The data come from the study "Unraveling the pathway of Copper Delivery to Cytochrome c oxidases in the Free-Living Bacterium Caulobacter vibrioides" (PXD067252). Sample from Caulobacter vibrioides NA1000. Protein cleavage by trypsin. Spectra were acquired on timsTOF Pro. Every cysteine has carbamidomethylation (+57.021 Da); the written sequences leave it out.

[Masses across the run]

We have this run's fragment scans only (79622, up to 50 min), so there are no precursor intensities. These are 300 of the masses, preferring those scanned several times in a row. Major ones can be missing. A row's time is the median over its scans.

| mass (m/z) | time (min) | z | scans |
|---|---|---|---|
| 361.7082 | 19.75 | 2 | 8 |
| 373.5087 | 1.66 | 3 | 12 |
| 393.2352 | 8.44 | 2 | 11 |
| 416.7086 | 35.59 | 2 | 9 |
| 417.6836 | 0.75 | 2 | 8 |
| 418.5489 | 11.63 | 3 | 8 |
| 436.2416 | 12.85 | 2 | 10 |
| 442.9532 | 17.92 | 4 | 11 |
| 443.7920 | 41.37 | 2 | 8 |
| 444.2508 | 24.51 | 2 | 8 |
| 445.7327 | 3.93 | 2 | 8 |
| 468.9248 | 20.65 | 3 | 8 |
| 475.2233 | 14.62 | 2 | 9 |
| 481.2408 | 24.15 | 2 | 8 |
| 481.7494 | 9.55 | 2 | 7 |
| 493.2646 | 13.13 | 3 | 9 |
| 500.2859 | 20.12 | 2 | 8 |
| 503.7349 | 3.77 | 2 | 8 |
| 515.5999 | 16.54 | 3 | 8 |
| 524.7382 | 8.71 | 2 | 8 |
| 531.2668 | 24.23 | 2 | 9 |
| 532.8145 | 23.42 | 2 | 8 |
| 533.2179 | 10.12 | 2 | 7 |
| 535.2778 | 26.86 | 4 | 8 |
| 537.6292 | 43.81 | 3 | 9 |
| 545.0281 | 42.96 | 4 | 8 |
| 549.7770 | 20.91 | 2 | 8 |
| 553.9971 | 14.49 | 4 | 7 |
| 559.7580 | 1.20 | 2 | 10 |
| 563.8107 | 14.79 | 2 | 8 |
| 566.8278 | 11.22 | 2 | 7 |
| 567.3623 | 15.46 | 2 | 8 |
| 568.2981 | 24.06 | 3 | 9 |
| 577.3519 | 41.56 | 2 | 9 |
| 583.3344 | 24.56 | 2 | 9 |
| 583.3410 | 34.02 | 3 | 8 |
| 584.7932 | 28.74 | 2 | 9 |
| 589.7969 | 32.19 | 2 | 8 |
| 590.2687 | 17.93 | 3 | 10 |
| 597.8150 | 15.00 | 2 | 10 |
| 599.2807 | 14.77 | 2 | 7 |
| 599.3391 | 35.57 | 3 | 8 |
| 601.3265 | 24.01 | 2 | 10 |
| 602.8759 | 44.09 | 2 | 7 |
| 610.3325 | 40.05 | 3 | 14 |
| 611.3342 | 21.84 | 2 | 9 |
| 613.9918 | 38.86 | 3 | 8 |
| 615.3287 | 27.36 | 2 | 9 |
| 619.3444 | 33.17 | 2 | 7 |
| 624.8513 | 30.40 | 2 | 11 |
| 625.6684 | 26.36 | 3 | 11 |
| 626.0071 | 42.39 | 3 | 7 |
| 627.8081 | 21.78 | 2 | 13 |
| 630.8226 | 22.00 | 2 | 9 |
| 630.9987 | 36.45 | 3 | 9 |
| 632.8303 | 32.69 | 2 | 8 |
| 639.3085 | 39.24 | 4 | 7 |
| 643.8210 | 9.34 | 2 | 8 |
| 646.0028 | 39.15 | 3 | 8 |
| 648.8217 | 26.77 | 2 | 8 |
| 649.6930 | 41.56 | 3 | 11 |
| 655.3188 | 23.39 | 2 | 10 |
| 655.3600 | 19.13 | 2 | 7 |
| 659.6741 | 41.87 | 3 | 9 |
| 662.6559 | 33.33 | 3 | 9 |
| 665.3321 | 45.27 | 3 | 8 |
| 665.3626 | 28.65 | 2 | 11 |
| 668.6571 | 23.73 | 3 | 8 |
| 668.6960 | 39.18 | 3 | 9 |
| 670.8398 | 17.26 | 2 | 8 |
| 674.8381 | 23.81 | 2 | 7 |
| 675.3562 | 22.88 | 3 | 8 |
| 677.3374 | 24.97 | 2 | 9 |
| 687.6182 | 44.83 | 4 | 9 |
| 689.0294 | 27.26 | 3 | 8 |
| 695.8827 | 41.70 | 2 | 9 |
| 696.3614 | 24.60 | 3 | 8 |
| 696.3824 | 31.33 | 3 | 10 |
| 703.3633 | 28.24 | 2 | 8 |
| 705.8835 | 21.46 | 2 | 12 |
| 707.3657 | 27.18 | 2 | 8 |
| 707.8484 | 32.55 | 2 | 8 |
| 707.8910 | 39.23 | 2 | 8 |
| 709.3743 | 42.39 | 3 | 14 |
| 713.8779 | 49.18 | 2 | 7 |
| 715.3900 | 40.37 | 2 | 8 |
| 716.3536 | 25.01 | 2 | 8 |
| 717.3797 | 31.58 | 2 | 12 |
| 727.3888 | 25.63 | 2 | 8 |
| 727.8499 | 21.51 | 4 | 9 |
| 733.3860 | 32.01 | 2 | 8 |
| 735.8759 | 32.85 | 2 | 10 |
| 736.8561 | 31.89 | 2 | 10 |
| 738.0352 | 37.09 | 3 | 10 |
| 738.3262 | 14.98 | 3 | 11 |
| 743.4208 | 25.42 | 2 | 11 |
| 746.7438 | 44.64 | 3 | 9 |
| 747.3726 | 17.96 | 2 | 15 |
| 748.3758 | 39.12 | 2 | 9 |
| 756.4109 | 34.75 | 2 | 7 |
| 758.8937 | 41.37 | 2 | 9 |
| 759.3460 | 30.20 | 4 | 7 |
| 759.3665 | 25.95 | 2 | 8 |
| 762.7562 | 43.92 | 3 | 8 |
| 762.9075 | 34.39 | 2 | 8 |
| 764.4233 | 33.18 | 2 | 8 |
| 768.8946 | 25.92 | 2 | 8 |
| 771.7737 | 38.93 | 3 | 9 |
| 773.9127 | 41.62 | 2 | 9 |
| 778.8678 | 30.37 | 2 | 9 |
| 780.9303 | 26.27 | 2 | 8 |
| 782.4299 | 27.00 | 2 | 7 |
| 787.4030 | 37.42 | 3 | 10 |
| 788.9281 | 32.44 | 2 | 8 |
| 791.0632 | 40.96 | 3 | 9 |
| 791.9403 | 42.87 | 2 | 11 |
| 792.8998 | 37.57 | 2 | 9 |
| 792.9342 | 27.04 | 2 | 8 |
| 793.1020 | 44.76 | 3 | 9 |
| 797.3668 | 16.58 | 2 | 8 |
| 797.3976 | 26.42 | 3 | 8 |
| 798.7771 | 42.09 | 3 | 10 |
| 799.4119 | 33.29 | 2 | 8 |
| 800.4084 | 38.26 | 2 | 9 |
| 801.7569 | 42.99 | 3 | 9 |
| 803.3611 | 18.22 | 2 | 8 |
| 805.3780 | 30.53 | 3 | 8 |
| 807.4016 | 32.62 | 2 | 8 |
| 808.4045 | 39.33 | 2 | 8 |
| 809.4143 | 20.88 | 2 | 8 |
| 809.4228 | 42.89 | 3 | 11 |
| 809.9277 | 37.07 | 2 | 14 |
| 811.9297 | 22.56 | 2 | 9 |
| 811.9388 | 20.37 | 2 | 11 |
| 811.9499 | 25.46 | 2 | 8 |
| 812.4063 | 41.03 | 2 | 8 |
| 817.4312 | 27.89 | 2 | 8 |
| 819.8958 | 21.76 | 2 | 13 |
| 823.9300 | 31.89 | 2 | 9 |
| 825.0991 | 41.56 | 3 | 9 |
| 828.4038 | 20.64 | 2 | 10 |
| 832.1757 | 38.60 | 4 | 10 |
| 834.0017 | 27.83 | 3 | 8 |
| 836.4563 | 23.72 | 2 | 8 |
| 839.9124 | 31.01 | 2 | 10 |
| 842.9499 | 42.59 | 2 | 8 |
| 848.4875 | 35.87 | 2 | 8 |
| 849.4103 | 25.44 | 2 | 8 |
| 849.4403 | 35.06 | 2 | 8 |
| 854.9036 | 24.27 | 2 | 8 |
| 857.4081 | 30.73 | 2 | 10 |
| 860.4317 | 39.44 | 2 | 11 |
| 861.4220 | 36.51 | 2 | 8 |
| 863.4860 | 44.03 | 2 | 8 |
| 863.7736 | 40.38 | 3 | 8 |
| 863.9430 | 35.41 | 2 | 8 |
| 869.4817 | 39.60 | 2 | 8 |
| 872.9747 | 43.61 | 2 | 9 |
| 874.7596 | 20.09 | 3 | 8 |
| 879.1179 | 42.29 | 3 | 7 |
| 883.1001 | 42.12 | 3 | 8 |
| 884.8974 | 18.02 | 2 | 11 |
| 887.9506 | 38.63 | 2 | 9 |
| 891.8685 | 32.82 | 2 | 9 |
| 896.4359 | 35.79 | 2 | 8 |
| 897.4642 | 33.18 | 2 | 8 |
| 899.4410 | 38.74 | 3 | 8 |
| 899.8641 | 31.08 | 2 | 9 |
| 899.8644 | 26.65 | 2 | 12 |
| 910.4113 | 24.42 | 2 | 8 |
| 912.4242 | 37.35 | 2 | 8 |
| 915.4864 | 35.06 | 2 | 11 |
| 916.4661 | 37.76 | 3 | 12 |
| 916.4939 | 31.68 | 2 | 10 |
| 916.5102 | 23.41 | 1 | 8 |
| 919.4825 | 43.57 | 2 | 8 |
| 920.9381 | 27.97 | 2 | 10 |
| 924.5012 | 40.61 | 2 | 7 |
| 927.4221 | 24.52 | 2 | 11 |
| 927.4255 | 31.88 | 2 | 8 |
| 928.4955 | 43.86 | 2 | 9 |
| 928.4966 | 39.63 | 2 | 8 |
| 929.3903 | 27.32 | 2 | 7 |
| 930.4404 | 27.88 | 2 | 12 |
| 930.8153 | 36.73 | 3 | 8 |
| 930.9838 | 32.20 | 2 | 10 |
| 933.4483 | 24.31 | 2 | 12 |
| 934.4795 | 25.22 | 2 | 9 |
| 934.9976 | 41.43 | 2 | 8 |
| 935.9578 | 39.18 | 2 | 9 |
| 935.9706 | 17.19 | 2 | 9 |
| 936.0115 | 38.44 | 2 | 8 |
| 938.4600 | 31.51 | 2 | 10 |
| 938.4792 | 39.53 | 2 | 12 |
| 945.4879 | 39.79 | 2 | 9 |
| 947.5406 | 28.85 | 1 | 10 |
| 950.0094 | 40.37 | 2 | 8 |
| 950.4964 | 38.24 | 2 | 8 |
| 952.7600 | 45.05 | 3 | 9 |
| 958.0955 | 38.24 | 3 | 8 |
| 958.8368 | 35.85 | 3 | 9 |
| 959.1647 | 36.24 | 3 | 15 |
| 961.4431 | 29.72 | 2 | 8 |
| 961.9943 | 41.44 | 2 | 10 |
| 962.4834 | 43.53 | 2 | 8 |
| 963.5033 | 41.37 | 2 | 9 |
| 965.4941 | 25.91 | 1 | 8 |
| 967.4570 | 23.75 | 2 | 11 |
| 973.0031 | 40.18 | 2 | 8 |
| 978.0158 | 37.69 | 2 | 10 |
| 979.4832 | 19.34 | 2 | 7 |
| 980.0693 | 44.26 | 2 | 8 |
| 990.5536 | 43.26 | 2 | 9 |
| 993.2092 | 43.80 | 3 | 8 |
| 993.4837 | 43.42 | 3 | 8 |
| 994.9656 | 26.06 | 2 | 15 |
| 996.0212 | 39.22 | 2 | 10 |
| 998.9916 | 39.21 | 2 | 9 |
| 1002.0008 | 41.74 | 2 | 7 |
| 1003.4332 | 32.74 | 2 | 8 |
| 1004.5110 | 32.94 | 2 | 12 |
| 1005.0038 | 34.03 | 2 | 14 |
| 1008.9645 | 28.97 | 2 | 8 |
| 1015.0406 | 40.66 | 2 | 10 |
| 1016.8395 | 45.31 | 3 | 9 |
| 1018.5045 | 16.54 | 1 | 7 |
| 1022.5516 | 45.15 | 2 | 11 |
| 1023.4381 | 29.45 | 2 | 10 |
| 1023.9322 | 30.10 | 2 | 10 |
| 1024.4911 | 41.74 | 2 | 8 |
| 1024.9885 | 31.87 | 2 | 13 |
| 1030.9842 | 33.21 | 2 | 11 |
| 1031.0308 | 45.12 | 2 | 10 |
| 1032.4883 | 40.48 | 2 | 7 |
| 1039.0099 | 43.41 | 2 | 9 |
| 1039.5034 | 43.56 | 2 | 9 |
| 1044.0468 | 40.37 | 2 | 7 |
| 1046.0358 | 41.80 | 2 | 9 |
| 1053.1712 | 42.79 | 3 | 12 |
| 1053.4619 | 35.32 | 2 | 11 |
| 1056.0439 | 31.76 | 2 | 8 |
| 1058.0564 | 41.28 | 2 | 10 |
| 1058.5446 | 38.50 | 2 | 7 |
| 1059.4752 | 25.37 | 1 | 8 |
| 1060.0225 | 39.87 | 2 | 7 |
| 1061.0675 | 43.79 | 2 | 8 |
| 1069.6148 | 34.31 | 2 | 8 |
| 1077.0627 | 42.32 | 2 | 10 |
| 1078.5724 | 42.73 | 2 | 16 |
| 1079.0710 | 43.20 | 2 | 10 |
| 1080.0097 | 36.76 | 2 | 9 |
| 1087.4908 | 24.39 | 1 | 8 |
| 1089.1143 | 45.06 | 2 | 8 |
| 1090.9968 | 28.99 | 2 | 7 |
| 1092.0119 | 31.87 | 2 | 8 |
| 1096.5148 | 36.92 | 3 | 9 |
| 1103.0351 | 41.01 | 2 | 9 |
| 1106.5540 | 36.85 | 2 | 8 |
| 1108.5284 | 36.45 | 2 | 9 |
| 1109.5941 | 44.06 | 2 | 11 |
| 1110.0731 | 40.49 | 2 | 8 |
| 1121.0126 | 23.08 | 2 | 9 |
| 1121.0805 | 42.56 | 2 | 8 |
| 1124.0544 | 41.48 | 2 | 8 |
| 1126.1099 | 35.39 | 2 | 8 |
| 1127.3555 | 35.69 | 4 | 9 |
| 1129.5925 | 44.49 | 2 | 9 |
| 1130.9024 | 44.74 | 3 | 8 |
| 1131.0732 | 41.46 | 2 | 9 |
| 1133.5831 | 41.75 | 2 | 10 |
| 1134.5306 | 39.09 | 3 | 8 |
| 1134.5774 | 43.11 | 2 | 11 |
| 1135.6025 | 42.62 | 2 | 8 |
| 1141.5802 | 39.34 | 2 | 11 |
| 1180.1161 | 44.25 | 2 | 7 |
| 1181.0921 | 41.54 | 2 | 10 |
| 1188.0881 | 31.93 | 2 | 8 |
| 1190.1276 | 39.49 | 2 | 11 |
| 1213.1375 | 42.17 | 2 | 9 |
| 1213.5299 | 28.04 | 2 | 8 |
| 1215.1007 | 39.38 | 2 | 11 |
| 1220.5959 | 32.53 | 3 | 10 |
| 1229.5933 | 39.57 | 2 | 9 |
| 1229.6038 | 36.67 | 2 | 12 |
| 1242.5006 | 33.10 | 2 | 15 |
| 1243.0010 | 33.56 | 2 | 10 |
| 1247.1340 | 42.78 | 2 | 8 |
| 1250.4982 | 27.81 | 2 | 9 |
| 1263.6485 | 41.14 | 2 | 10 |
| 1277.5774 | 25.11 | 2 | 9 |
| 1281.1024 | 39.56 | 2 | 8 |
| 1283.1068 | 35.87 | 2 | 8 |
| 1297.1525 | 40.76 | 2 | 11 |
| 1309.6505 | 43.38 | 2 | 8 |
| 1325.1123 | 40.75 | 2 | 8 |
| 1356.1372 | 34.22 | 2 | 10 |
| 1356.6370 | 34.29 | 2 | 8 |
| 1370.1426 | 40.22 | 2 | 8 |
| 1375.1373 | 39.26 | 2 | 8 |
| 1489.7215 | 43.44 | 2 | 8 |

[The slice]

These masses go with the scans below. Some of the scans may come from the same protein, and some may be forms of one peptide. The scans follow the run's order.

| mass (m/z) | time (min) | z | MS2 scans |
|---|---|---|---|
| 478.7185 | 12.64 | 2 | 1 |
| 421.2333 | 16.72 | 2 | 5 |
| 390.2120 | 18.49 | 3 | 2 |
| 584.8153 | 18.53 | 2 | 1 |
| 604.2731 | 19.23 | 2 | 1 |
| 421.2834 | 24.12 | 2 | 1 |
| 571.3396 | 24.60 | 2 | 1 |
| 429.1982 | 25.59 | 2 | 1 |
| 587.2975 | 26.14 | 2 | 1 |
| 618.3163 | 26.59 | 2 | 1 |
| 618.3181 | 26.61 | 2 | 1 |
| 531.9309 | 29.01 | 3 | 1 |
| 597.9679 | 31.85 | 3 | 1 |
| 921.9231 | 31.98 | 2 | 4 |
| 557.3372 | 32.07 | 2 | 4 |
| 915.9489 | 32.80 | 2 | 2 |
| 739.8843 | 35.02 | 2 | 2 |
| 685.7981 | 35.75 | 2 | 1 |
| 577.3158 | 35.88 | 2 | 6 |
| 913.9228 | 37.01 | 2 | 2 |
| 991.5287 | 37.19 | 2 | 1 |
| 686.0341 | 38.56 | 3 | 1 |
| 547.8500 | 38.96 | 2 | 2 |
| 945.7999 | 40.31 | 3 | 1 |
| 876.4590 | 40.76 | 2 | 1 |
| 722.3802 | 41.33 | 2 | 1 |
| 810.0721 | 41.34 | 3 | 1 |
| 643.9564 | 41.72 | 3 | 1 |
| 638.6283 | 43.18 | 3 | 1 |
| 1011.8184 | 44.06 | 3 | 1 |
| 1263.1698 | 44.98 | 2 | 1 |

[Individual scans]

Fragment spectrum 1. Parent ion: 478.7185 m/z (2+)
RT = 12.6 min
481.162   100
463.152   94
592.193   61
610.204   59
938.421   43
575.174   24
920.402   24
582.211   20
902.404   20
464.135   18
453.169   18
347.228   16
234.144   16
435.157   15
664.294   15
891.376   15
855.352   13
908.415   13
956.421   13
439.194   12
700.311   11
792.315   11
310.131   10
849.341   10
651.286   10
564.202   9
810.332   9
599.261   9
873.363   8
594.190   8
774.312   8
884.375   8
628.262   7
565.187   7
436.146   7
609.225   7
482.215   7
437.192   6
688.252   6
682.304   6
Fragment annotation: 453.17 -> b4, 582.21 -> b5, 810.33 -> b7, 435.16 -> b4-H2O, 564.20 -> b5-H2O, 792.32 -> b7-H2O
Proposed peptide: HEADELDK
P(correct): 0.60

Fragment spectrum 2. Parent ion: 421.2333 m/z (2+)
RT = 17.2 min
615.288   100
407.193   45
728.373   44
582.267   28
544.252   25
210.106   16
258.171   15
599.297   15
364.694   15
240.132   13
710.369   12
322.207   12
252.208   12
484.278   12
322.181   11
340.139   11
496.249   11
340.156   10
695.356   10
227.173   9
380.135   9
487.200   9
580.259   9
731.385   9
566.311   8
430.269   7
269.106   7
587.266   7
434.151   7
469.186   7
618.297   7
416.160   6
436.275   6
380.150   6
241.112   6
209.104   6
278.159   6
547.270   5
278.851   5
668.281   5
Fragment annotation: 407.19 -> y3, 544.25 -> y4, 615.29 -> y5, 728.37 -> y6, 364.69 -> y6^2, 227.17 -> b2, 566.31 -> b5, 695.36 -> b6, 710.37 -> y6-H2O, 209.10 -> internal AH, 241.11 -> internal HM-CO, 269.11 -> internal HM, 469.19 -> internal AHME
Proposed peptide: LLAHMEK
P(correct): 0.99

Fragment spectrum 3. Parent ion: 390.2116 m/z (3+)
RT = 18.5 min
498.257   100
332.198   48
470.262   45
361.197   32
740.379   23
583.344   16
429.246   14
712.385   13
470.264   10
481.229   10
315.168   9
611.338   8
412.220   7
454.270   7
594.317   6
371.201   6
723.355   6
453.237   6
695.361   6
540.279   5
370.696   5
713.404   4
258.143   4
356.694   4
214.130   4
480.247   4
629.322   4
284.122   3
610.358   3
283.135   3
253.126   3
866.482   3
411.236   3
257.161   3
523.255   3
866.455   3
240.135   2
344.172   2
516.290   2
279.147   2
Fragment annotation: 332.20 -> y3, 429.25 -> y4, 214.13 -> b2, 361.20 -> b3, 498.26 -> b4, 611.34 -> b5, 740.38 -> b6, 370.70 -> b6^2, 257.16 -> y2-H2O, 258.14 -> y2-NH3, 315.17 -> y3-NH3, 411.24 -> y4-H2O, 412.22 -> y4-NH3, 540.28 -> y5-H2O, 344.17 -> b3-NH3, 480.25 -> b4-H2O, 481.23 -> b4-NH3, 594.32 -> b5-NH3, 723.36 -> b6-NH3, 470.26 -> a4, 583.34 -> a5, 712.39 -> a6, 284.12 -> internal EPG
Proposed peptide: RGFHLEPGQK
P(correct): 0.99

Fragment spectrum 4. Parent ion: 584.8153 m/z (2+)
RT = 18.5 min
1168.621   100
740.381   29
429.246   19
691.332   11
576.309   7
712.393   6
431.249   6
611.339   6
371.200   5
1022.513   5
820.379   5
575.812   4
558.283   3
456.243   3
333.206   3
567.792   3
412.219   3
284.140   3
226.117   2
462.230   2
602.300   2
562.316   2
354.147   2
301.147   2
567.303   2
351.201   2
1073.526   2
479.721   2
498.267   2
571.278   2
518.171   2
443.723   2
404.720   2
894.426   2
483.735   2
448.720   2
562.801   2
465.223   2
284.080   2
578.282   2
Same neutral mass as scan 3, in a different charge state and at about the same time. Recurring here: scan 3's b5, b6 and y4.
Fragment annotation: 429.25 -> y4, 558.28 -> y5, 404.72 -> y7^2, 611.34 -> b5, 740.38 -> b6, 1022.51 -> b9, 412.22 -> y4-NH3, 333.21 -> a3, 575.81 -> p-H2O^2, 1168.62 -> p
Proposed peptide: RGFHLEPGQK
P(correct): 0.90

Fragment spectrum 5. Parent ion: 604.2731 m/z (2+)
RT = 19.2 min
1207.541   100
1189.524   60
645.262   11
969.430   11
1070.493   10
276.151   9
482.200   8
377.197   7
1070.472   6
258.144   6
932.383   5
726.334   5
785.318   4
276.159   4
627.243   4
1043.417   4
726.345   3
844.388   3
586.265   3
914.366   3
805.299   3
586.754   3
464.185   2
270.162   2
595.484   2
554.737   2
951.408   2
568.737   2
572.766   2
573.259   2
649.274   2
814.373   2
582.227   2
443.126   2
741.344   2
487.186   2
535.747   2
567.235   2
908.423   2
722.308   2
Fragment annotation: 276.16 -> y2, 377.20 -> y3, 726.35 -> y5, 969.43 -> y7, 1070.47 -> y8, 535.75 -> y8^2, 482.20 -> b4, 645.26 -> b5, 932.38 -> b7, 258.14 -> y2-H2O, 951.41 -> y7-H2O, 464.19 -> b4-H2O, 627.24 -> b5-H2O, 914.37 -> b7-H2O, 1043.42 -> b8-H2O, 1207.54 -> p
Proposed peptide: HTQDYWTEK
P(correct): 0.99

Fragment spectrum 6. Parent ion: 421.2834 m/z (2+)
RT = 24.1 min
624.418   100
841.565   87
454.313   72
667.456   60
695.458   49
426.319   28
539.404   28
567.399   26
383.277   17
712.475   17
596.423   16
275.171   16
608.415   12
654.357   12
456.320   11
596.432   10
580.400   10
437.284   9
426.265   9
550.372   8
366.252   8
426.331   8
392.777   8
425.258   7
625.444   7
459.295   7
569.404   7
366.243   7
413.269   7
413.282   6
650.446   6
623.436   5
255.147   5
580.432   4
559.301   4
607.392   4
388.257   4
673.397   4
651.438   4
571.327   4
Fragment annotation: 275.17 -> y3, 388.26 -> y4, 459.30 -> y5, 383.28 -> b3, 454.31 -> b4, 567.40 -> b5, 624.42 -> b6, 695.46 -> b7, 366.25 -> b3-NH3, 437.28 -> b4-NH3, 550.37 -> b5-NH3, 607.39 -> b6-NH3, 426.32 -> a4, 539.40 -> a5, 596.42 -> a6, 841.57 -> p
Proposed peptide: RLLAIGAK
P(correct): 0.99

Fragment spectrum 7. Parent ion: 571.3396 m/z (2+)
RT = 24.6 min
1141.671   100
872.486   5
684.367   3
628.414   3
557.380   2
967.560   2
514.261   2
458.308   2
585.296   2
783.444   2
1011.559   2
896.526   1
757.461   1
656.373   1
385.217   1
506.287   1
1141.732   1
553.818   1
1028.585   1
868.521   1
Fragment annotation: 458.31 -> y4, 557.38 -> y5, 628.41 -> y6, 757.46 -> y7, 872.49 -> y8, 1028.59 -> y9, 385.22 -> b3, 514.26 -> b4, 585.30 -> b5, 684.37 -> b6, 783.44 -> b7, 896.53 -> b8, 967.56 -> b9, 1011.56 -> y9-NH3, 506.29 -> y9-NH3^2, 656.37 -> a6, 868.52 -> a8, 1141.67 -> p
Proposed peptide: LRDEAVVLAR
P(correct): 0.99

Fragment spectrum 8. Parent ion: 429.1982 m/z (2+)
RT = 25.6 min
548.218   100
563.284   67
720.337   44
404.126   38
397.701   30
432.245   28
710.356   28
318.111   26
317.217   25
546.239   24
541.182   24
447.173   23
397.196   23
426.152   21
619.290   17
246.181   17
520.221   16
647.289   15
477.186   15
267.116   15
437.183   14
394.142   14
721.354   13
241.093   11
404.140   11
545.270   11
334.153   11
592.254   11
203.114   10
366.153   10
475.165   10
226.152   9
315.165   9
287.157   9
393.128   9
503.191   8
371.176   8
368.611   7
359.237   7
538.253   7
Fragment annotation: 246.18 -> y2, 317.22 -> y3, 432.25 -> y4, 563.28 -> y5, 710.36 -> y6, 426.15 -> b3, 541.18 -> b4, 545.27 -> y5-H2O, 548.22 -> b5-CH4SO, 647.29 -> b6-CH4SO, 267.12 -> a2, 397.20 -> p-CH4SO^2, 318.11 -> internal MDA, 394.14 -> internal FMD
Proposed peptide: M[Oxidation]FMDAVK
P(correct): 0.99

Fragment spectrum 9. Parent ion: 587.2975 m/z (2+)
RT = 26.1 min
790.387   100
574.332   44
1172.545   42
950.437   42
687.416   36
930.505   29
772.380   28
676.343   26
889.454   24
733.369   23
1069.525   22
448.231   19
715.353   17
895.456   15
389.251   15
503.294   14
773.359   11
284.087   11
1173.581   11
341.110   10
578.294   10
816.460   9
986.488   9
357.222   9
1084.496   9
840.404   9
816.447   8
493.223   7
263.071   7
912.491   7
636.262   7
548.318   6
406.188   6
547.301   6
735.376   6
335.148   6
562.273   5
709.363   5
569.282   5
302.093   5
Fragment annotation: 389.25 -> y3, 503.29 -> y4, 574.33 -> y5, 687.42 -> y6, 816.46 -> y7, 930.51 -> y8, 912.49 -> y8-H2O, 341.11 -> b3-NH3, 578.29 -> p-H2O^2, 1173.58 -> p
Proposed peptide: NENELANTLR
P(correct): 0.99

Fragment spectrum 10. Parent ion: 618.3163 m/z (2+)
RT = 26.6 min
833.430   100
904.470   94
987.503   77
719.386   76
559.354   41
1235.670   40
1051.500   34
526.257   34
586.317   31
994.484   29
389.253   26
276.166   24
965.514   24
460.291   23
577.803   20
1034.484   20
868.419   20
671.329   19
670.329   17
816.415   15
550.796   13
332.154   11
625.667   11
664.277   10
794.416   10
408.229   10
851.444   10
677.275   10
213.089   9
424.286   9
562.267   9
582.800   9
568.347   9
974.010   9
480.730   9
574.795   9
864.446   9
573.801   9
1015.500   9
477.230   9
Fragment annotation: 276.17 -> y2, 389.25 -> y3, 460.29 -> y4, 559.35 -> y5, 719.39 -> y6, 833.43 -> y7, 904.47 -> y8, 1051.50 -> y9, 526.26 -> y9^2, 582.80 -> y10^2, 677.28 -> b6, 816.42 -> y7-NH3, 987.50 -> y9-CH4SO, 1034.48 -> y9-NH3, 550.80 -> y10-CH4SO^2, 573.80 -> y10-H2O^2, 586.32 -> p-CH4SO^2
Proposed peptide: ALM[Oxidation]ANCVAITR
P(correct): 0.99

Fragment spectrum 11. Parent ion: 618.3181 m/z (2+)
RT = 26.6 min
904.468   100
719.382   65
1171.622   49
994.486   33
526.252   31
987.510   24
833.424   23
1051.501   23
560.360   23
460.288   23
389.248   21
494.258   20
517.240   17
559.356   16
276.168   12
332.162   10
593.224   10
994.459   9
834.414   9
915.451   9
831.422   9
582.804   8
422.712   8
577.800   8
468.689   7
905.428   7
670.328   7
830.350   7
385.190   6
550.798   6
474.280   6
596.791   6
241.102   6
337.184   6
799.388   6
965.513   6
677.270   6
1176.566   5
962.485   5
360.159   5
Same precursor as scan 10 and at about the same time. The peaks in common include scan 10's y4, y5, y6, y7, y8, y9, y9^2 and y10^2.
Fragment annotation: 276.17 -> y2, 389.25 -> y3, 460.29 -> y4, 559.36 -> y5, 719.38 -> y6, 833.42 -> y7, 904.47 -> y8, 1051.50 -> y9, 526.25 -> y9^2, 582.80 -> y10^2, 332.16 -> b3, 517.24 -> b5, 677.27 -> b6, 550.80 -> y10-CH4SO^2, 385.19 -> b4-H2O, 830.35 -> b8-NH3
Proposed peptide: ALM[Oxidation]ANCVAITR
P(correct): 0.99

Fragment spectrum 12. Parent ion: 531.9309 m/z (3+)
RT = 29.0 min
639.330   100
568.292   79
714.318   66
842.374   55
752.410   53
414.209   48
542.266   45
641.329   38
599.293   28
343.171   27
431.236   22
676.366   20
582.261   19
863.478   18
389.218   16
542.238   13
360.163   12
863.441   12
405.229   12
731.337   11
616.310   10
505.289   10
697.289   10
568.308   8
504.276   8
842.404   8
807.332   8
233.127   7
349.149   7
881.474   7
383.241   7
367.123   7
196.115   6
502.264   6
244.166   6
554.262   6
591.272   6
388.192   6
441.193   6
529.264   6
Fragment annotation: 405.23 -> y3, 568.29 -> y4, 639.33 -> y5, 752.41 -> y6, 343.17 -> b3, 414.21 -> b4, 542.27 -> b5, 599.29 -> b6, 714.32 -> b7, 842.37 -> b8, 863.44 -> y7-NH3, 582.26 -> b6-NH3, 697.29 -> b7-NH3, 349.15 -> b7-NH3^2
Proposed peptide: RADAQGDQLAYMVR
P(correct): 0.99

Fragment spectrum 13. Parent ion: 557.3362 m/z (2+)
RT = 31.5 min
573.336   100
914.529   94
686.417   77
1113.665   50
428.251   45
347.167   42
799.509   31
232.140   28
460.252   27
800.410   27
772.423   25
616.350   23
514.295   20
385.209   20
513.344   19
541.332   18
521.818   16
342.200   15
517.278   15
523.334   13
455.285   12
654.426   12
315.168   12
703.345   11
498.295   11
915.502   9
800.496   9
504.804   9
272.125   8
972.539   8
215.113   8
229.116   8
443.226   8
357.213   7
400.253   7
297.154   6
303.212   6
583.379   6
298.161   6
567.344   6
Fragment annotation: 232.14 -> y2, 347.17 -> y3, 460.25 -> y4, 573.34 -> y5, 686.42 -> y6, 799.51 -> y7, 400.25 -> y7^2, 914.53 -> y8, 521.82 -> y9^2, 315.17 -> b3, 428.25 -> b4, 541.33 -> b5, 654.43 -> b6, 215.11 -> y2-NH3, 443.23 -> y4-NH3, 297.15 -> b3-H2O, 523.33 -> b5-H2O, 513.34 -> a5, 1113.67 -> p, 342.20 -> internal DLI, 357.21 -> internal KDL, 455.29 -> internal DLII
Proposed peptide: AKDLIILN[Deamidated]GR
P(correct): 0.99

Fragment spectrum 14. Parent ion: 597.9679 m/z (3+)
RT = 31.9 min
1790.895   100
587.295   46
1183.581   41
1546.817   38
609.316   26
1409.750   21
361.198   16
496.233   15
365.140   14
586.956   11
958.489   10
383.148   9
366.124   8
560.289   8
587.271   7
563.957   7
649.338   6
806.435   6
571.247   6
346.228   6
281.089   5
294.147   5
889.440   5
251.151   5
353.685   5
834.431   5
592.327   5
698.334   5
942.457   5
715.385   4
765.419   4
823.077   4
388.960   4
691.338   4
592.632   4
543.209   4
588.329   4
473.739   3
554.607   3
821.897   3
Fragment annotation: 361.20 -> y2, 587.30 -> y4, 294.15 -> y4^2, 715.39 -> y5, 958.49 -> y8, 1183.58 -> y10, 1409.75 -> y12, 1546.82 -> y13, 383.15 -> b3, 496.23 -> b4, 609.32 -> b5, 353.69 -> b6^2, 834.43 -> b7, 365.14 -> b3-H2O, 366.12 -> b3-NH3, 806.44 -> a7, 251.15 -> internal HL
Proposed peptide: NMHLLPQAGDKPEWR
P(correct): 0.99

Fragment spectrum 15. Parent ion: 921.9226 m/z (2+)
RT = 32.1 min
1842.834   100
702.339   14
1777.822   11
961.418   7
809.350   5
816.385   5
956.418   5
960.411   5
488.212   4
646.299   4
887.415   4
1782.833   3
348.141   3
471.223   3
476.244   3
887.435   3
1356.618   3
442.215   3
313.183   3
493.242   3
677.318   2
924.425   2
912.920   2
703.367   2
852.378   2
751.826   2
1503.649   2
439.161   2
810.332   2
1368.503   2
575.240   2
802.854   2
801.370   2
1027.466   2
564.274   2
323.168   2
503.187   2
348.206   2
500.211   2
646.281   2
Fragment annotation: 476.24 -> y4, 702.34 -> y6, 816.39 -> y7, 887.42 -> y8, 751.83 -> y13^2, 801.37 -> y14^2, 488.21 -> b5, 575.24 -> b6, 646.28 -> b7, 809.35 -> b8, 956.42 -> b9, 1027.47 -> b10, 323.17 -> b4-H2O, 912.92 -> p-H2O^2, 1842.83 -> p
Proposed peptide: GPSVM[Oxidation]SAYFANPEETAR
P(correct): 0.99

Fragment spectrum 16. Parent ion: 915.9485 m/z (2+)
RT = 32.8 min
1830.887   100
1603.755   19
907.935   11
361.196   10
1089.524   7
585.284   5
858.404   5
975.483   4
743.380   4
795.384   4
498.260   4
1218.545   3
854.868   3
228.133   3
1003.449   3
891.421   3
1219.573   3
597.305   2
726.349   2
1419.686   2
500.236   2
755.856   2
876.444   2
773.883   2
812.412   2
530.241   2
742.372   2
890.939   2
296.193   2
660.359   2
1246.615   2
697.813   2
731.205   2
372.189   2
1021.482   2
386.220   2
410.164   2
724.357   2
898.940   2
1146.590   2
Fragment annotation: 361.20 -> y2, 498.26 -> y3, 585.28 -> y4, 812.41 -> y6, 975.48 -> y7, 1089.52 -> y8, 1218.55 -> y9, 773.88 -> y12^2, 1603.76 -> y13, 228.13 -> b2, 742.37 -> b7, 1246.62 -> b11, 795.38 -> y6-NH3, 724.36 -> b7-H2O, 1830.89 -> p
Proposed peptide: VQGQSLENYNLSHWR
P(correct): 0.99

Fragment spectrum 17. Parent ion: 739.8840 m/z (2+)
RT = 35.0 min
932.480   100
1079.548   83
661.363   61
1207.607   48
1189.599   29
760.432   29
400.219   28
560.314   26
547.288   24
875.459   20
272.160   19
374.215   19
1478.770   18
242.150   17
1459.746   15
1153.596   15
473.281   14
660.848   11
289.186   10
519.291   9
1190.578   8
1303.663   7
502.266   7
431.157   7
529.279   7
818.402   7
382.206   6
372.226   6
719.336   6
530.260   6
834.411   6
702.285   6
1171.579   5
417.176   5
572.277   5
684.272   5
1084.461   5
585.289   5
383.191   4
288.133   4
Fragment annotation: 374.22 -> y3, 473.28 -> y4, 560.31 -> y5, 661.36 -> y6, 760.43 -> y7, 875.46 -> y8, 932.48 -> y9, 1079.55 -> y10, 1207.61 -> y11, 660.85 -> y12^2, 272.16 -> b3, 400.22 -> b4, 547.29 -> b5, 719.34 -> b7, 818.40 -> b8, 1189.60 -> y11-H2O, 1190.58 -> y11-NH3, 1303.66 -> y12-NH3, 382.21 -> b4-H2O, 383.19 -> b4-NH3, 529.28 -> b5-H2O, 530.26 -> b5-NH3, 372.23 -> a4, 519.29 -> a5, 242.15 -> internal LQ
Proposed peptide: SALQFGDVTSVQAR
P(correct): 0.99

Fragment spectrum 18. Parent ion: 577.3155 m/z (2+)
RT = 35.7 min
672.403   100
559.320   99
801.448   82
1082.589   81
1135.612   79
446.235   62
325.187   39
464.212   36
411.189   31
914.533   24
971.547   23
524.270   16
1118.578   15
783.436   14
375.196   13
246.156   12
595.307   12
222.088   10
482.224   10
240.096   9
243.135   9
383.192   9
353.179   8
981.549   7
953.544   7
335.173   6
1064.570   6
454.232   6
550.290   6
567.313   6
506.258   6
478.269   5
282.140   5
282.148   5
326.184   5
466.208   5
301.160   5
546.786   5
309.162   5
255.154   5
Fragment annotation: none made
Proposed peptide: none found

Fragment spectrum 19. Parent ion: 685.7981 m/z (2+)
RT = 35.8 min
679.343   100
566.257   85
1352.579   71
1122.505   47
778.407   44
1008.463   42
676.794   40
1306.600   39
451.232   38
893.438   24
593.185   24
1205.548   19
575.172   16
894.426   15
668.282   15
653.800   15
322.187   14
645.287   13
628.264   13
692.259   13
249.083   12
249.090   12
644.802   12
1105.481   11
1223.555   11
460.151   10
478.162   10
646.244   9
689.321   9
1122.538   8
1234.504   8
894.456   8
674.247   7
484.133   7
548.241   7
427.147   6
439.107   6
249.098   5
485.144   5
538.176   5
Fragment annotation: 322.19 -> y2, 451.23 -> y3, 566.26 -> y4, 679.34 -> y5, 778.41 -> y6, 893.44 -> y7, 1008.46 -> y8, 1122.51 -> y9, 1223.56 -> y10, 249.09 -> b2, 478.16 -> b4, 593.19 -> b5, 692.26 -> b6, 548.24 -> y4-H2O, 1105.48 -> y9-NH3, 1205.55 -> y10-H2O, 460.15 -> b4-H2O, 575.17 -> b5-H2O, 674.25 -> b6-H2O, 653.80 -> p-CH4SO^2, 676.79 -> p-H2O^2
Proposed peptide: M[Oxidation]TNDDVLDEFR
P(correct): 0.99

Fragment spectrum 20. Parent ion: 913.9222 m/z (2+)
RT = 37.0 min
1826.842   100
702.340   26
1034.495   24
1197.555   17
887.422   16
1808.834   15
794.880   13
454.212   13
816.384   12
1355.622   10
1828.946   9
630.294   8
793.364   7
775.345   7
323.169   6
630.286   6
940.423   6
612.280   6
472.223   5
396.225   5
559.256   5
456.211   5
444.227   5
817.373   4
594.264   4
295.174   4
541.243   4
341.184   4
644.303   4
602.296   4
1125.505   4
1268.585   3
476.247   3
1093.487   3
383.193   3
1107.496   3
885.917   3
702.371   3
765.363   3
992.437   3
Relative to scan 15, the neutral mass is about 16.00 Da lighter. Shared peaks include scan 15's y4, y6, y7 and y8. Shifted by that mass: that scan's b5 to 472.22, b7 to 630.29, b8 to 793.36, b9 to 940.42.
Fragment annotation: 476.25 -> y4, 702.34 -> y6, 816.38 -> y7, 887.42 -> y8, 1034.50 -> y9, 1197.56 -> y10, 1268.59 -> y11, 1355.62 -> y12, 341.18 -> b4, 472.22 -> b5, 559.26 -> b6, 630.29 -> b7, 793.36 -> b8, 940.42 -> b9, 1125.51 -> b11, 323.17 -> b4-H2O, 454.21 -> b5-H2O, 541.24 -> b6-H2O, 612.28 -> b7-H2O, 775.35 -> b8-H2O, 1107.50 -> b11-H2O, 444.23 -> a5, 602.30 -> a7, 765.36 -> a8, 1826.84 -> p
Proposed peptide: GPSVMSAYFANPEETAR
P(correct): 0.99

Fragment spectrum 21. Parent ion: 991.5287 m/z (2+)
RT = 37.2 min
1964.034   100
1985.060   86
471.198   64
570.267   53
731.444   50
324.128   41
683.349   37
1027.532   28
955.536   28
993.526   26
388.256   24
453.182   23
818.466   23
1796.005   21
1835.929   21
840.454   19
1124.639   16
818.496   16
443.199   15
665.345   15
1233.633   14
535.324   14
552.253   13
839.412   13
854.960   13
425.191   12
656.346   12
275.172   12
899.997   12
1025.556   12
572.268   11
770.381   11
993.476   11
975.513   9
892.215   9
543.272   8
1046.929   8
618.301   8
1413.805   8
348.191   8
Fragment annotation: 275.17 -> y2, 388.26 -> y3, 535.32 -> y4, 731.44 -> y6, 818.47 -> y7, 955.54 -> y8, 1796.01 -> y16, 324.13 -> b3, 471.20 -> b4, 570.27 -> b5, 683.35 -> b6, 770.38 -> b7, 1027.53 -> b10, 1835.93 -> b17, 453.18 -> b4-H2O, 552.25 -> b5-H2O, 665.35 -> b6-H2O, 839.41 -> b8-H2O
Proposed peptide: EGHFVLSSGLHSPVFLQK
P(correct): 0.99

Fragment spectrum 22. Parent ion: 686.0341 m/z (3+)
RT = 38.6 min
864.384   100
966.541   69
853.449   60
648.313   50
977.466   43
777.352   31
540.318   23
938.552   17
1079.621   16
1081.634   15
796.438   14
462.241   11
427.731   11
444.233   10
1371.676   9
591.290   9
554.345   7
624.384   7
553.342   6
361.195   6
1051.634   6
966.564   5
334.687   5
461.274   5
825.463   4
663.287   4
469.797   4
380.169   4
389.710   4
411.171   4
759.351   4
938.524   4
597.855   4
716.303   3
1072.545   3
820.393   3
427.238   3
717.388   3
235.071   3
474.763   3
Fragment annotation: 361.20 -> y2, 462.24 -> y3, 591.29 -> y4, 648.31 -> y5, 777.35 -> y6, 864.38 -> y7, 977.47 -> y8, 553.34 -> b5, 624.38 -> b6, 796.44 -> b8, 853.45 -> b9, 427.24 -> b9^2, 966.54 -> b10, 1079.62 -> b11, 540.32 -> b11^2, 444.23 -> y3-H2O, 759.35 -> y6-H2O, 380.17 -> y6-H2O^2, 1072.55 -> y9-H2O, 389.71 -> b8-H2O^2, 474.76 -> b10-H2O^2, 825.46 -> a9, 1051.63 -> a11
Proposed peptide: SVRPIAGDGLLLSEGETWR
P(correct): 0.99

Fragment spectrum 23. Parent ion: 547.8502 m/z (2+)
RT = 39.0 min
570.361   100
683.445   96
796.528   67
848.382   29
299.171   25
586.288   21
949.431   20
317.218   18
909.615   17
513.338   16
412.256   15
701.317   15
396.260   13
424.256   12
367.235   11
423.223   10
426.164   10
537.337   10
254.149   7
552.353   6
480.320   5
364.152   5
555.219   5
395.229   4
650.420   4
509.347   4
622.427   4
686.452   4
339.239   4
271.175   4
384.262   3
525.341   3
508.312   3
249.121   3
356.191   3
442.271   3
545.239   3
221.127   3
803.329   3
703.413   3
Fragment annotation: 317.22 -> y3, 513.34 -> y5, 570.36 -> y6, 683.45 -> y7, 796.53 -> y8, 909.62 -> y9, 299.17 -> b3, 412.26 -> b4, 525.34 -> b5, 395.23 -> b4-NH3, 508.31 -> b5-NH3, 271.18 -> a3, 384.26 -> a4, 254.15 -> internal GPV, 367.24 -> internal IGPV
Proposed peptide: ANILIGPVGLK
P(correct): 0.99
Probable co-eluting peptide: FTFDYFEK [z=2] - 249.12 -> b2, 423.22 -> y3, 586.29 -> y4, 701.32 -> y5, 848.38 -> y6, 949.43 -> y7

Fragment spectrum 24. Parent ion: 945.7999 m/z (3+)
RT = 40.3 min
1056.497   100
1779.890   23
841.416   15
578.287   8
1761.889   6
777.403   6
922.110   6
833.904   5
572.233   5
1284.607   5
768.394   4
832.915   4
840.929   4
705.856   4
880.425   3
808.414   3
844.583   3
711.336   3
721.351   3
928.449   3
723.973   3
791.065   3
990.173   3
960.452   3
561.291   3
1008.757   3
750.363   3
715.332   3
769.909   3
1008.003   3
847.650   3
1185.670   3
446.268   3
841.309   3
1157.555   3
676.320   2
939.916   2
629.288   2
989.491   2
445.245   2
Fragment annotation: 446.27 -> y4, 561.29 -> y5, 676.32 -> y6, 1056.50 -> y10, 578.29 -> y11^2, 1284.61 -> y12, 840.93 -> b16^2, 1779.89 -> b17, 711.34 -> b14-NH3^2, 1761.89 -> b17-H2O, 445.25 -> internal PYAI
Proposed peptide: ATHLGVDANDPYAILEVPPDADDATVR
P(correct): 0.60

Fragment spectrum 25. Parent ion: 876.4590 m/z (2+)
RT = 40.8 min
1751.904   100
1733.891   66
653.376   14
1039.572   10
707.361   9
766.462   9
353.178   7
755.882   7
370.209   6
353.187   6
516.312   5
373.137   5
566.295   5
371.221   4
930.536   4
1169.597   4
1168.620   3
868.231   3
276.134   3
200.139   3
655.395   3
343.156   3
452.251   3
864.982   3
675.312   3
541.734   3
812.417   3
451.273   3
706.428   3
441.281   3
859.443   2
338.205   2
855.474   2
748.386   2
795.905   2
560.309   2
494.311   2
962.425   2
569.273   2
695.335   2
Fragment annotation: 516.31 -> y4, 653.38 -> y5, 766.46 -> y6, 1039.57 -> y8, 1168.62 -> y9, 755.88 -> y12^2, 812.42 -> y13^2, 370.21 -> b3, 353.18 -> b3-NH3, 451.27 -> b4-H2O, 452.25 -> b4-NH3, 566.30 -> b5-H2O, 695.34 -> b6-H2O, 1751.90 -> p
Proposed peptide: QLQVDESWIHEIVR
P(correct): 0.99

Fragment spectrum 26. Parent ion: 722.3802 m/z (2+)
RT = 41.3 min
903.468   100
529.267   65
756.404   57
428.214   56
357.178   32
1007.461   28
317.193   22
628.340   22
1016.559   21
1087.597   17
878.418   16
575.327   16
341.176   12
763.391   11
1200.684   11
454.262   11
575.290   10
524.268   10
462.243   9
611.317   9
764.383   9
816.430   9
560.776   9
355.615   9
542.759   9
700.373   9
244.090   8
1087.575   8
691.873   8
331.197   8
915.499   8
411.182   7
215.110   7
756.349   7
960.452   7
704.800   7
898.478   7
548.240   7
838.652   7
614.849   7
Fragment annotation: 317.19 -> y3, 529.27 -> y5, 628.34 -> y6, 756.40 -> y8, 903.47 -> y9, 1016.56 -> y10, 1087.60 -> y11, 1200.68 -> y12, 244.09 -> b2, 357.18 -> b3, 428.21 -> b4, 816.43 -> b8, 915.50 -> b9, 611.32 -> y6-NH3, 411.18 -> b4-NH3, 524.27 -> b5-NH3, 898.48 -> b9-NH3
Proposed peptide: DQLALFGAVPDAAR
P(correct): 0.99
Probable co-eluting peptide: EPVLEDGMLTWR [z=2] - 462.24 -> y3, 575.33 -> y4, 763.39 -> y6, 878.42 -> y7, 1007.46 -> y8

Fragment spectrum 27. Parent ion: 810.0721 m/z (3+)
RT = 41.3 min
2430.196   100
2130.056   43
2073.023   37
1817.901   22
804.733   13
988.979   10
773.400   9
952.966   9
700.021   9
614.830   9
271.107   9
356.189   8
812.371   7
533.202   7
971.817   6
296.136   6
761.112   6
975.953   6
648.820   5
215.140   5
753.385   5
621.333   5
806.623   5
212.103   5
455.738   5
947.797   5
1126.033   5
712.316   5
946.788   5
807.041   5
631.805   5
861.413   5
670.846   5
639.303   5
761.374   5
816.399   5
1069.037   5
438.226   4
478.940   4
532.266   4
Fragment annotation: 639.30 -> y11^2, 1817.90 -> y17, 952.97 -> y18^2, 2073.02 -> y20, 2130.06 -> y21, 356.19 -> b4, 816.40 -> b17^2, 455.74 -> y8-H2O^2
Proposed peptide: LGQGPASVGELAAPHDMALTSFMK
P(correct): 0.90

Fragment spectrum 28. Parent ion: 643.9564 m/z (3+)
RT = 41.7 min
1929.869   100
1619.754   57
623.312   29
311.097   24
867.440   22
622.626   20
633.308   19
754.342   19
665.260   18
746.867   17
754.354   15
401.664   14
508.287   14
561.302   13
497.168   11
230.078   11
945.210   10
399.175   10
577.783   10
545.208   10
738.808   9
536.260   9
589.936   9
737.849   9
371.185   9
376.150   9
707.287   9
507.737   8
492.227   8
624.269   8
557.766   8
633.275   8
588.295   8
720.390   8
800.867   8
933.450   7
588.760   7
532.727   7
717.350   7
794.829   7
Fragment annotation: 508.29 -> y4, 623.31 -> y5, 754.35 -> y6, 867.44 -> y7, 633.31 -> y10^2, 717.35 -> y12^2, 1619.75 -> y14, 497.17 -> b4, 665.26 -> b6, 401.66 -> b7^2, 588.76 -> b10^2, 376.15 -> b3-CH4SO, 622.63 -> p-CH4SO^3, 1929.87 -> p, 399.18 -> internal HFN
Proposed peptide: YM[Oxidation]EGPAHFNLMDFVSR
P(correct): 0.99

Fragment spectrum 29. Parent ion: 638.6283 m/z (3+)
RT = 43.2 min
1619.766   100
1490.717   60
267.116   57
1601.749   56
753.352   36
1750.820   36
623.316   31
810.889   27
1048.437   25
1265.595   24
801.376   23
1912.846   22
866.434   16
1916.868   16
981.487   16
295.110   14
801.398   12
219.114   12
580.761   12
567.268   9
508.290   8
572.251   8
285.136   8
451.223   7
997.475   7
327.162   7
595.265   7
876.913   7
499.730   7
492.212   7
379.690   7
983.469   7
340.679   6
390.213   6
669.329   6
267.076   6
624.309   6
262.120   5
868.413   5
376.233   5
Relative to scan 28, this peptide measures about 15.98 Da lighter. The peaks in common include that scan's y4, y5 and y14. Shifted by that mass, divided by the ion's charge: that scan's b10^2 to 580.76.
Fragment annotation: 508.29 -> y4, 623.32 -> y5, 981.49 -> y8, 1265.60 -> y10, 1490.72 -> y13, 1619.77 -> y14, 1750.82 -> y15, 295.11 -> b2, 580.76 -> b10^2, 624.31 -> y10-H2O^2, 1601.75 -> y14-H2O, 801.38 -> y14-H2O^2, 572.25 -> b10-NH3^2, 267.12 -> a2, 262.12 -> internal FN, 285.14 -> internal HF, 567.27 -> internal PAHFN
Proposed peptide: YMEGPAHFNLMDFVSR
P(correct): 0.99

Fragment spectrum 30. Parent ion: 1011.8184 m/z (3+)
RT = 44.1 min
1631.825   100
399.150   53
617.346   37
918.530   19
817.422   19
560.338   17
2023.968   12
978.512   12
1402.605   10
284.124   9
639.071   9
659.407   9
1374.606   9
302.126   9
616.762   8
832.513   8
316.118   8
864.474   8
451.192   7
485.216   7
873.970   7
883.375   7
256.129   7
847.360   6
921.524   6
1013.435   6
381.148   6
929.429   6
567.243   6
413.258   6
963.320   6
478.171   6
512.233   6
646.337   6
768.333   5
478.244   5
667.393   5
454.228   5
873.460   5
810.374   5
Fragment annotation: 560.34 -> y6, 659.41 -> y7, 918.53 -> y10, 617.35 -> y13^2, 1631.83 -> y17, 978.51 -> y21^2, 1402.61 -> b13, 1374.61 -> a13, 284.12 -> internal PGE, 399.15 -> internal PGED, 567.24 -> internal PGEDPA
Proposed peptide: LDLADCTECPGGLPGEDPAFSTAVTALGAK
P(correct): 0.60

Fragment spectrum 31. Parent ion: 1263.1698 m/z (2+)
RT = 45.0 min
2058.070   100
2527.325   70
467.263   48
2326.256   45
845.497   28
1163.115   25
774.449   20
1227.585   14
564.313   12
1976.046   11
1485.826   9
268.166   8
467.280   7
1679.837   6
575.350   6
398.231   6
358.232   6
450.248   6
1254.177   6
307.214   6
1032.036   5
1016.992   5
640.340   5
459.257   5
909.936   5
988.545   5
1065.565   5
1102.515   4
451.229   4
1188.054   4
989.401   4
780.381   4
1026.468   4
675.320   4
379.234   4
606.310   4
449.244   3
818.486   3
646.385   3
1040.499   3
Fragment annotation: none made
Proposed peptide: no reliable match
Some peaks fit a peptide that may have been co-isolated: AQPVAPPIAPGVTVWPYSSFGPTGK [z=2] - 459.26 -> y5, 467.26 -> b5, 564.31 -> b6, 774.45 -> b8, 1040.50 -> y10, 1679.84 -> y16, 2058.07 -> y20

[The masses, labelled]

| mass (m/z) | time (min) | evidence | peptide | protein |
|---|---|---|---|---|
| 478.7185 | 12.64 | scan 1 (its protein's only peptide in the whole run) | HEADELDK (uncertain) | Methyl-accepting chemotaxis protein (A0A0H3CDC1), if the peptide is right (rests on one peptide) |
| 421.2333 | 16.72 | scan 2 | LLAHMEK | Cyclohexanone monooxygenase (A0A0H3C9A6) |
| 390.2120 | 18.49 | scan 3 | RGFHLEPGQK | pyrE |
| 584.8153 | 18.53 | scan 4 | RGFHLEPGQK | pyrE |
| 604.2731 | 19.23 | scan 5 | HTQDYWTEK | Cyclohexanone monooxygenase (A0A0H3C9A6) |
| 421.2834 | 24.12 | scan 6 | RLLAIGAK | CCNA_01223 |
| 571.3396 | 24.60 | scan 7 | LRDEAVVLAR | CCNA_01223 |
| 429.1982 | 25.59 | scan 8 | M[Oxidation]FMDAVK | Metal-dependent hydrolase (A0A0H3C6G1) |
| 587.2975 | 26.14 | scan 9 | NENELANTLR | Cyclohexanone monooxygenase (A0A0H3C9A6) |
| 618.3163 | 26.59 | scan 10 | ALM[Oxidation]ANCVAITR | CCNA_01223 |
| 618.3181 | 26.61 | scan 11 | ALM[Oxidation]ANCVAITR | CCNA_01223 |
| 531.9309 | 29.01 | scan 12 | RADAQGDQLAYMVR | Cytochrome P450 family protein (A0A0H3CCC4) |
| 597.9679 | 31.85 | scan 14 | NMHLLPQAGDKPEWR | Cyclohexanone monooxygenase (A0A0H3C9A6) |
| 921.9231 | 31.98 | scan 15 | GPSVM[Oxidation]SAYFANPEETAR | CCNA_01223 |
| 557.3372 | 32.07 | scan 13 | AKDLIILN[Deamidated]GR | CCNA_01223 |
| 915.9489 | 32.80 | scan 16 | VQGQSLENYNLSHWR | CCNA_01223 |
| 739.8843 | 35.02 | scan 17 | SALQFGDVTSVQAR | DUF2948 domain-containing protein (A0A0H3CAM6) |
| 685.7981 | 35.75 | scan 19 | M[Oxidation]TNDDVLDEFR | pyrE |
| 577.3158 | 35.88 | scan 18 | no label | - |
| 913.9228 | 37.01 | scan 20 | GPSVMSAYFANPEETAR | CCNA_01223 |
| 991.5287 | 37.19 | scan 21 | EGHFVLSSGLHSPVFLQK | pyrE |
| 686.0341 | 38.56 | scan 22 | SVRPIAGDGLLLSEGETWR | Cytochrome P450 family protein (A0A0H3CCC4) |
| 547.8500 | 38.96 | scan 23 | ANILIGPVGLK | CCNA_01223 |
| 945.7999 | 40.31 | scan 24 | ATHLGVDANDPYAILEVPPDADDATVR (uncertain) | DnaJ-like protein djlA (A0A0H3C8I2), if the peptide is right |
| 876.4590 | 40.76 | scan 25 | QLQVDESWIHEIVR | Cyclohexanone monooxygenase (A0A0H3C9A6) |
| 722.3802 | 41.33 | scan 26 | DQLALFGAVPDAAR | AraC-family transcriptional regulator (A0A0H3CBA1) |
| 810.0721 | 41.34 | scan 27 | LGQGPASVGELAAPHDMALTSFMK | ArsR-family transcriptional regulator (A0A0H3C4L0) |
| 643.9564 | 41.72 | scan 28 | YM[Oxidation]EGPAHFNLMDFVSR | Cytochrome P450 family protein (A0A0H3CCC4) |
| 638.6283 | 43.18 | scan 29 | YMEGPAHFNLMDFVSR | Cytochrome P450 family protein (A0A0H3CCC4) |
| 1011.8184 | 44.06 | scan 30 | LDLADCTECPGGLPGEDPAFSTAVTALGAK (uncertain) | DnaJ-like protein djlA (A0A0H3C8I2), if the peptide is right |
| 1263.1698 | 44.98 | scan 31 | no label | - |

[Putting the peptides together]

- Scans 2, 5, 9, 14 and 25: 5 peptides of Cyclohexanone monooxygenase (CCNA_01410, A0A0H3C9A6). These scans cover residues 229-252, 418-424 and 460-483 of its 499 residues.
- Scans 3, 4, 19 and 21: 3 peptides of Orotate phosphoribosyltransferase (pyrE, B8H621). These scans cover residues 1-11, 18-35 and 102-111 of its 194 residues.
- Scans 6, 7, 10, 11, 13, 15, 16, 20 and 23: 7 peptides of Putative acyl-CoA synthetase CCNA_01223 (CCNA_01223, A0A0H3C605). These scans cover residues 56-73, 130-140, 199-209, 287-301, 417-433 and 460-469 of its 572 residues.
- Scans 12, 22, 28 and 29: 3 peptides of Cytochrome P450 family protein (CCNA_03092, A0A0H3CCC4). These scans cover residues 90-108, 169-182 and 184-199 of its 458 residues.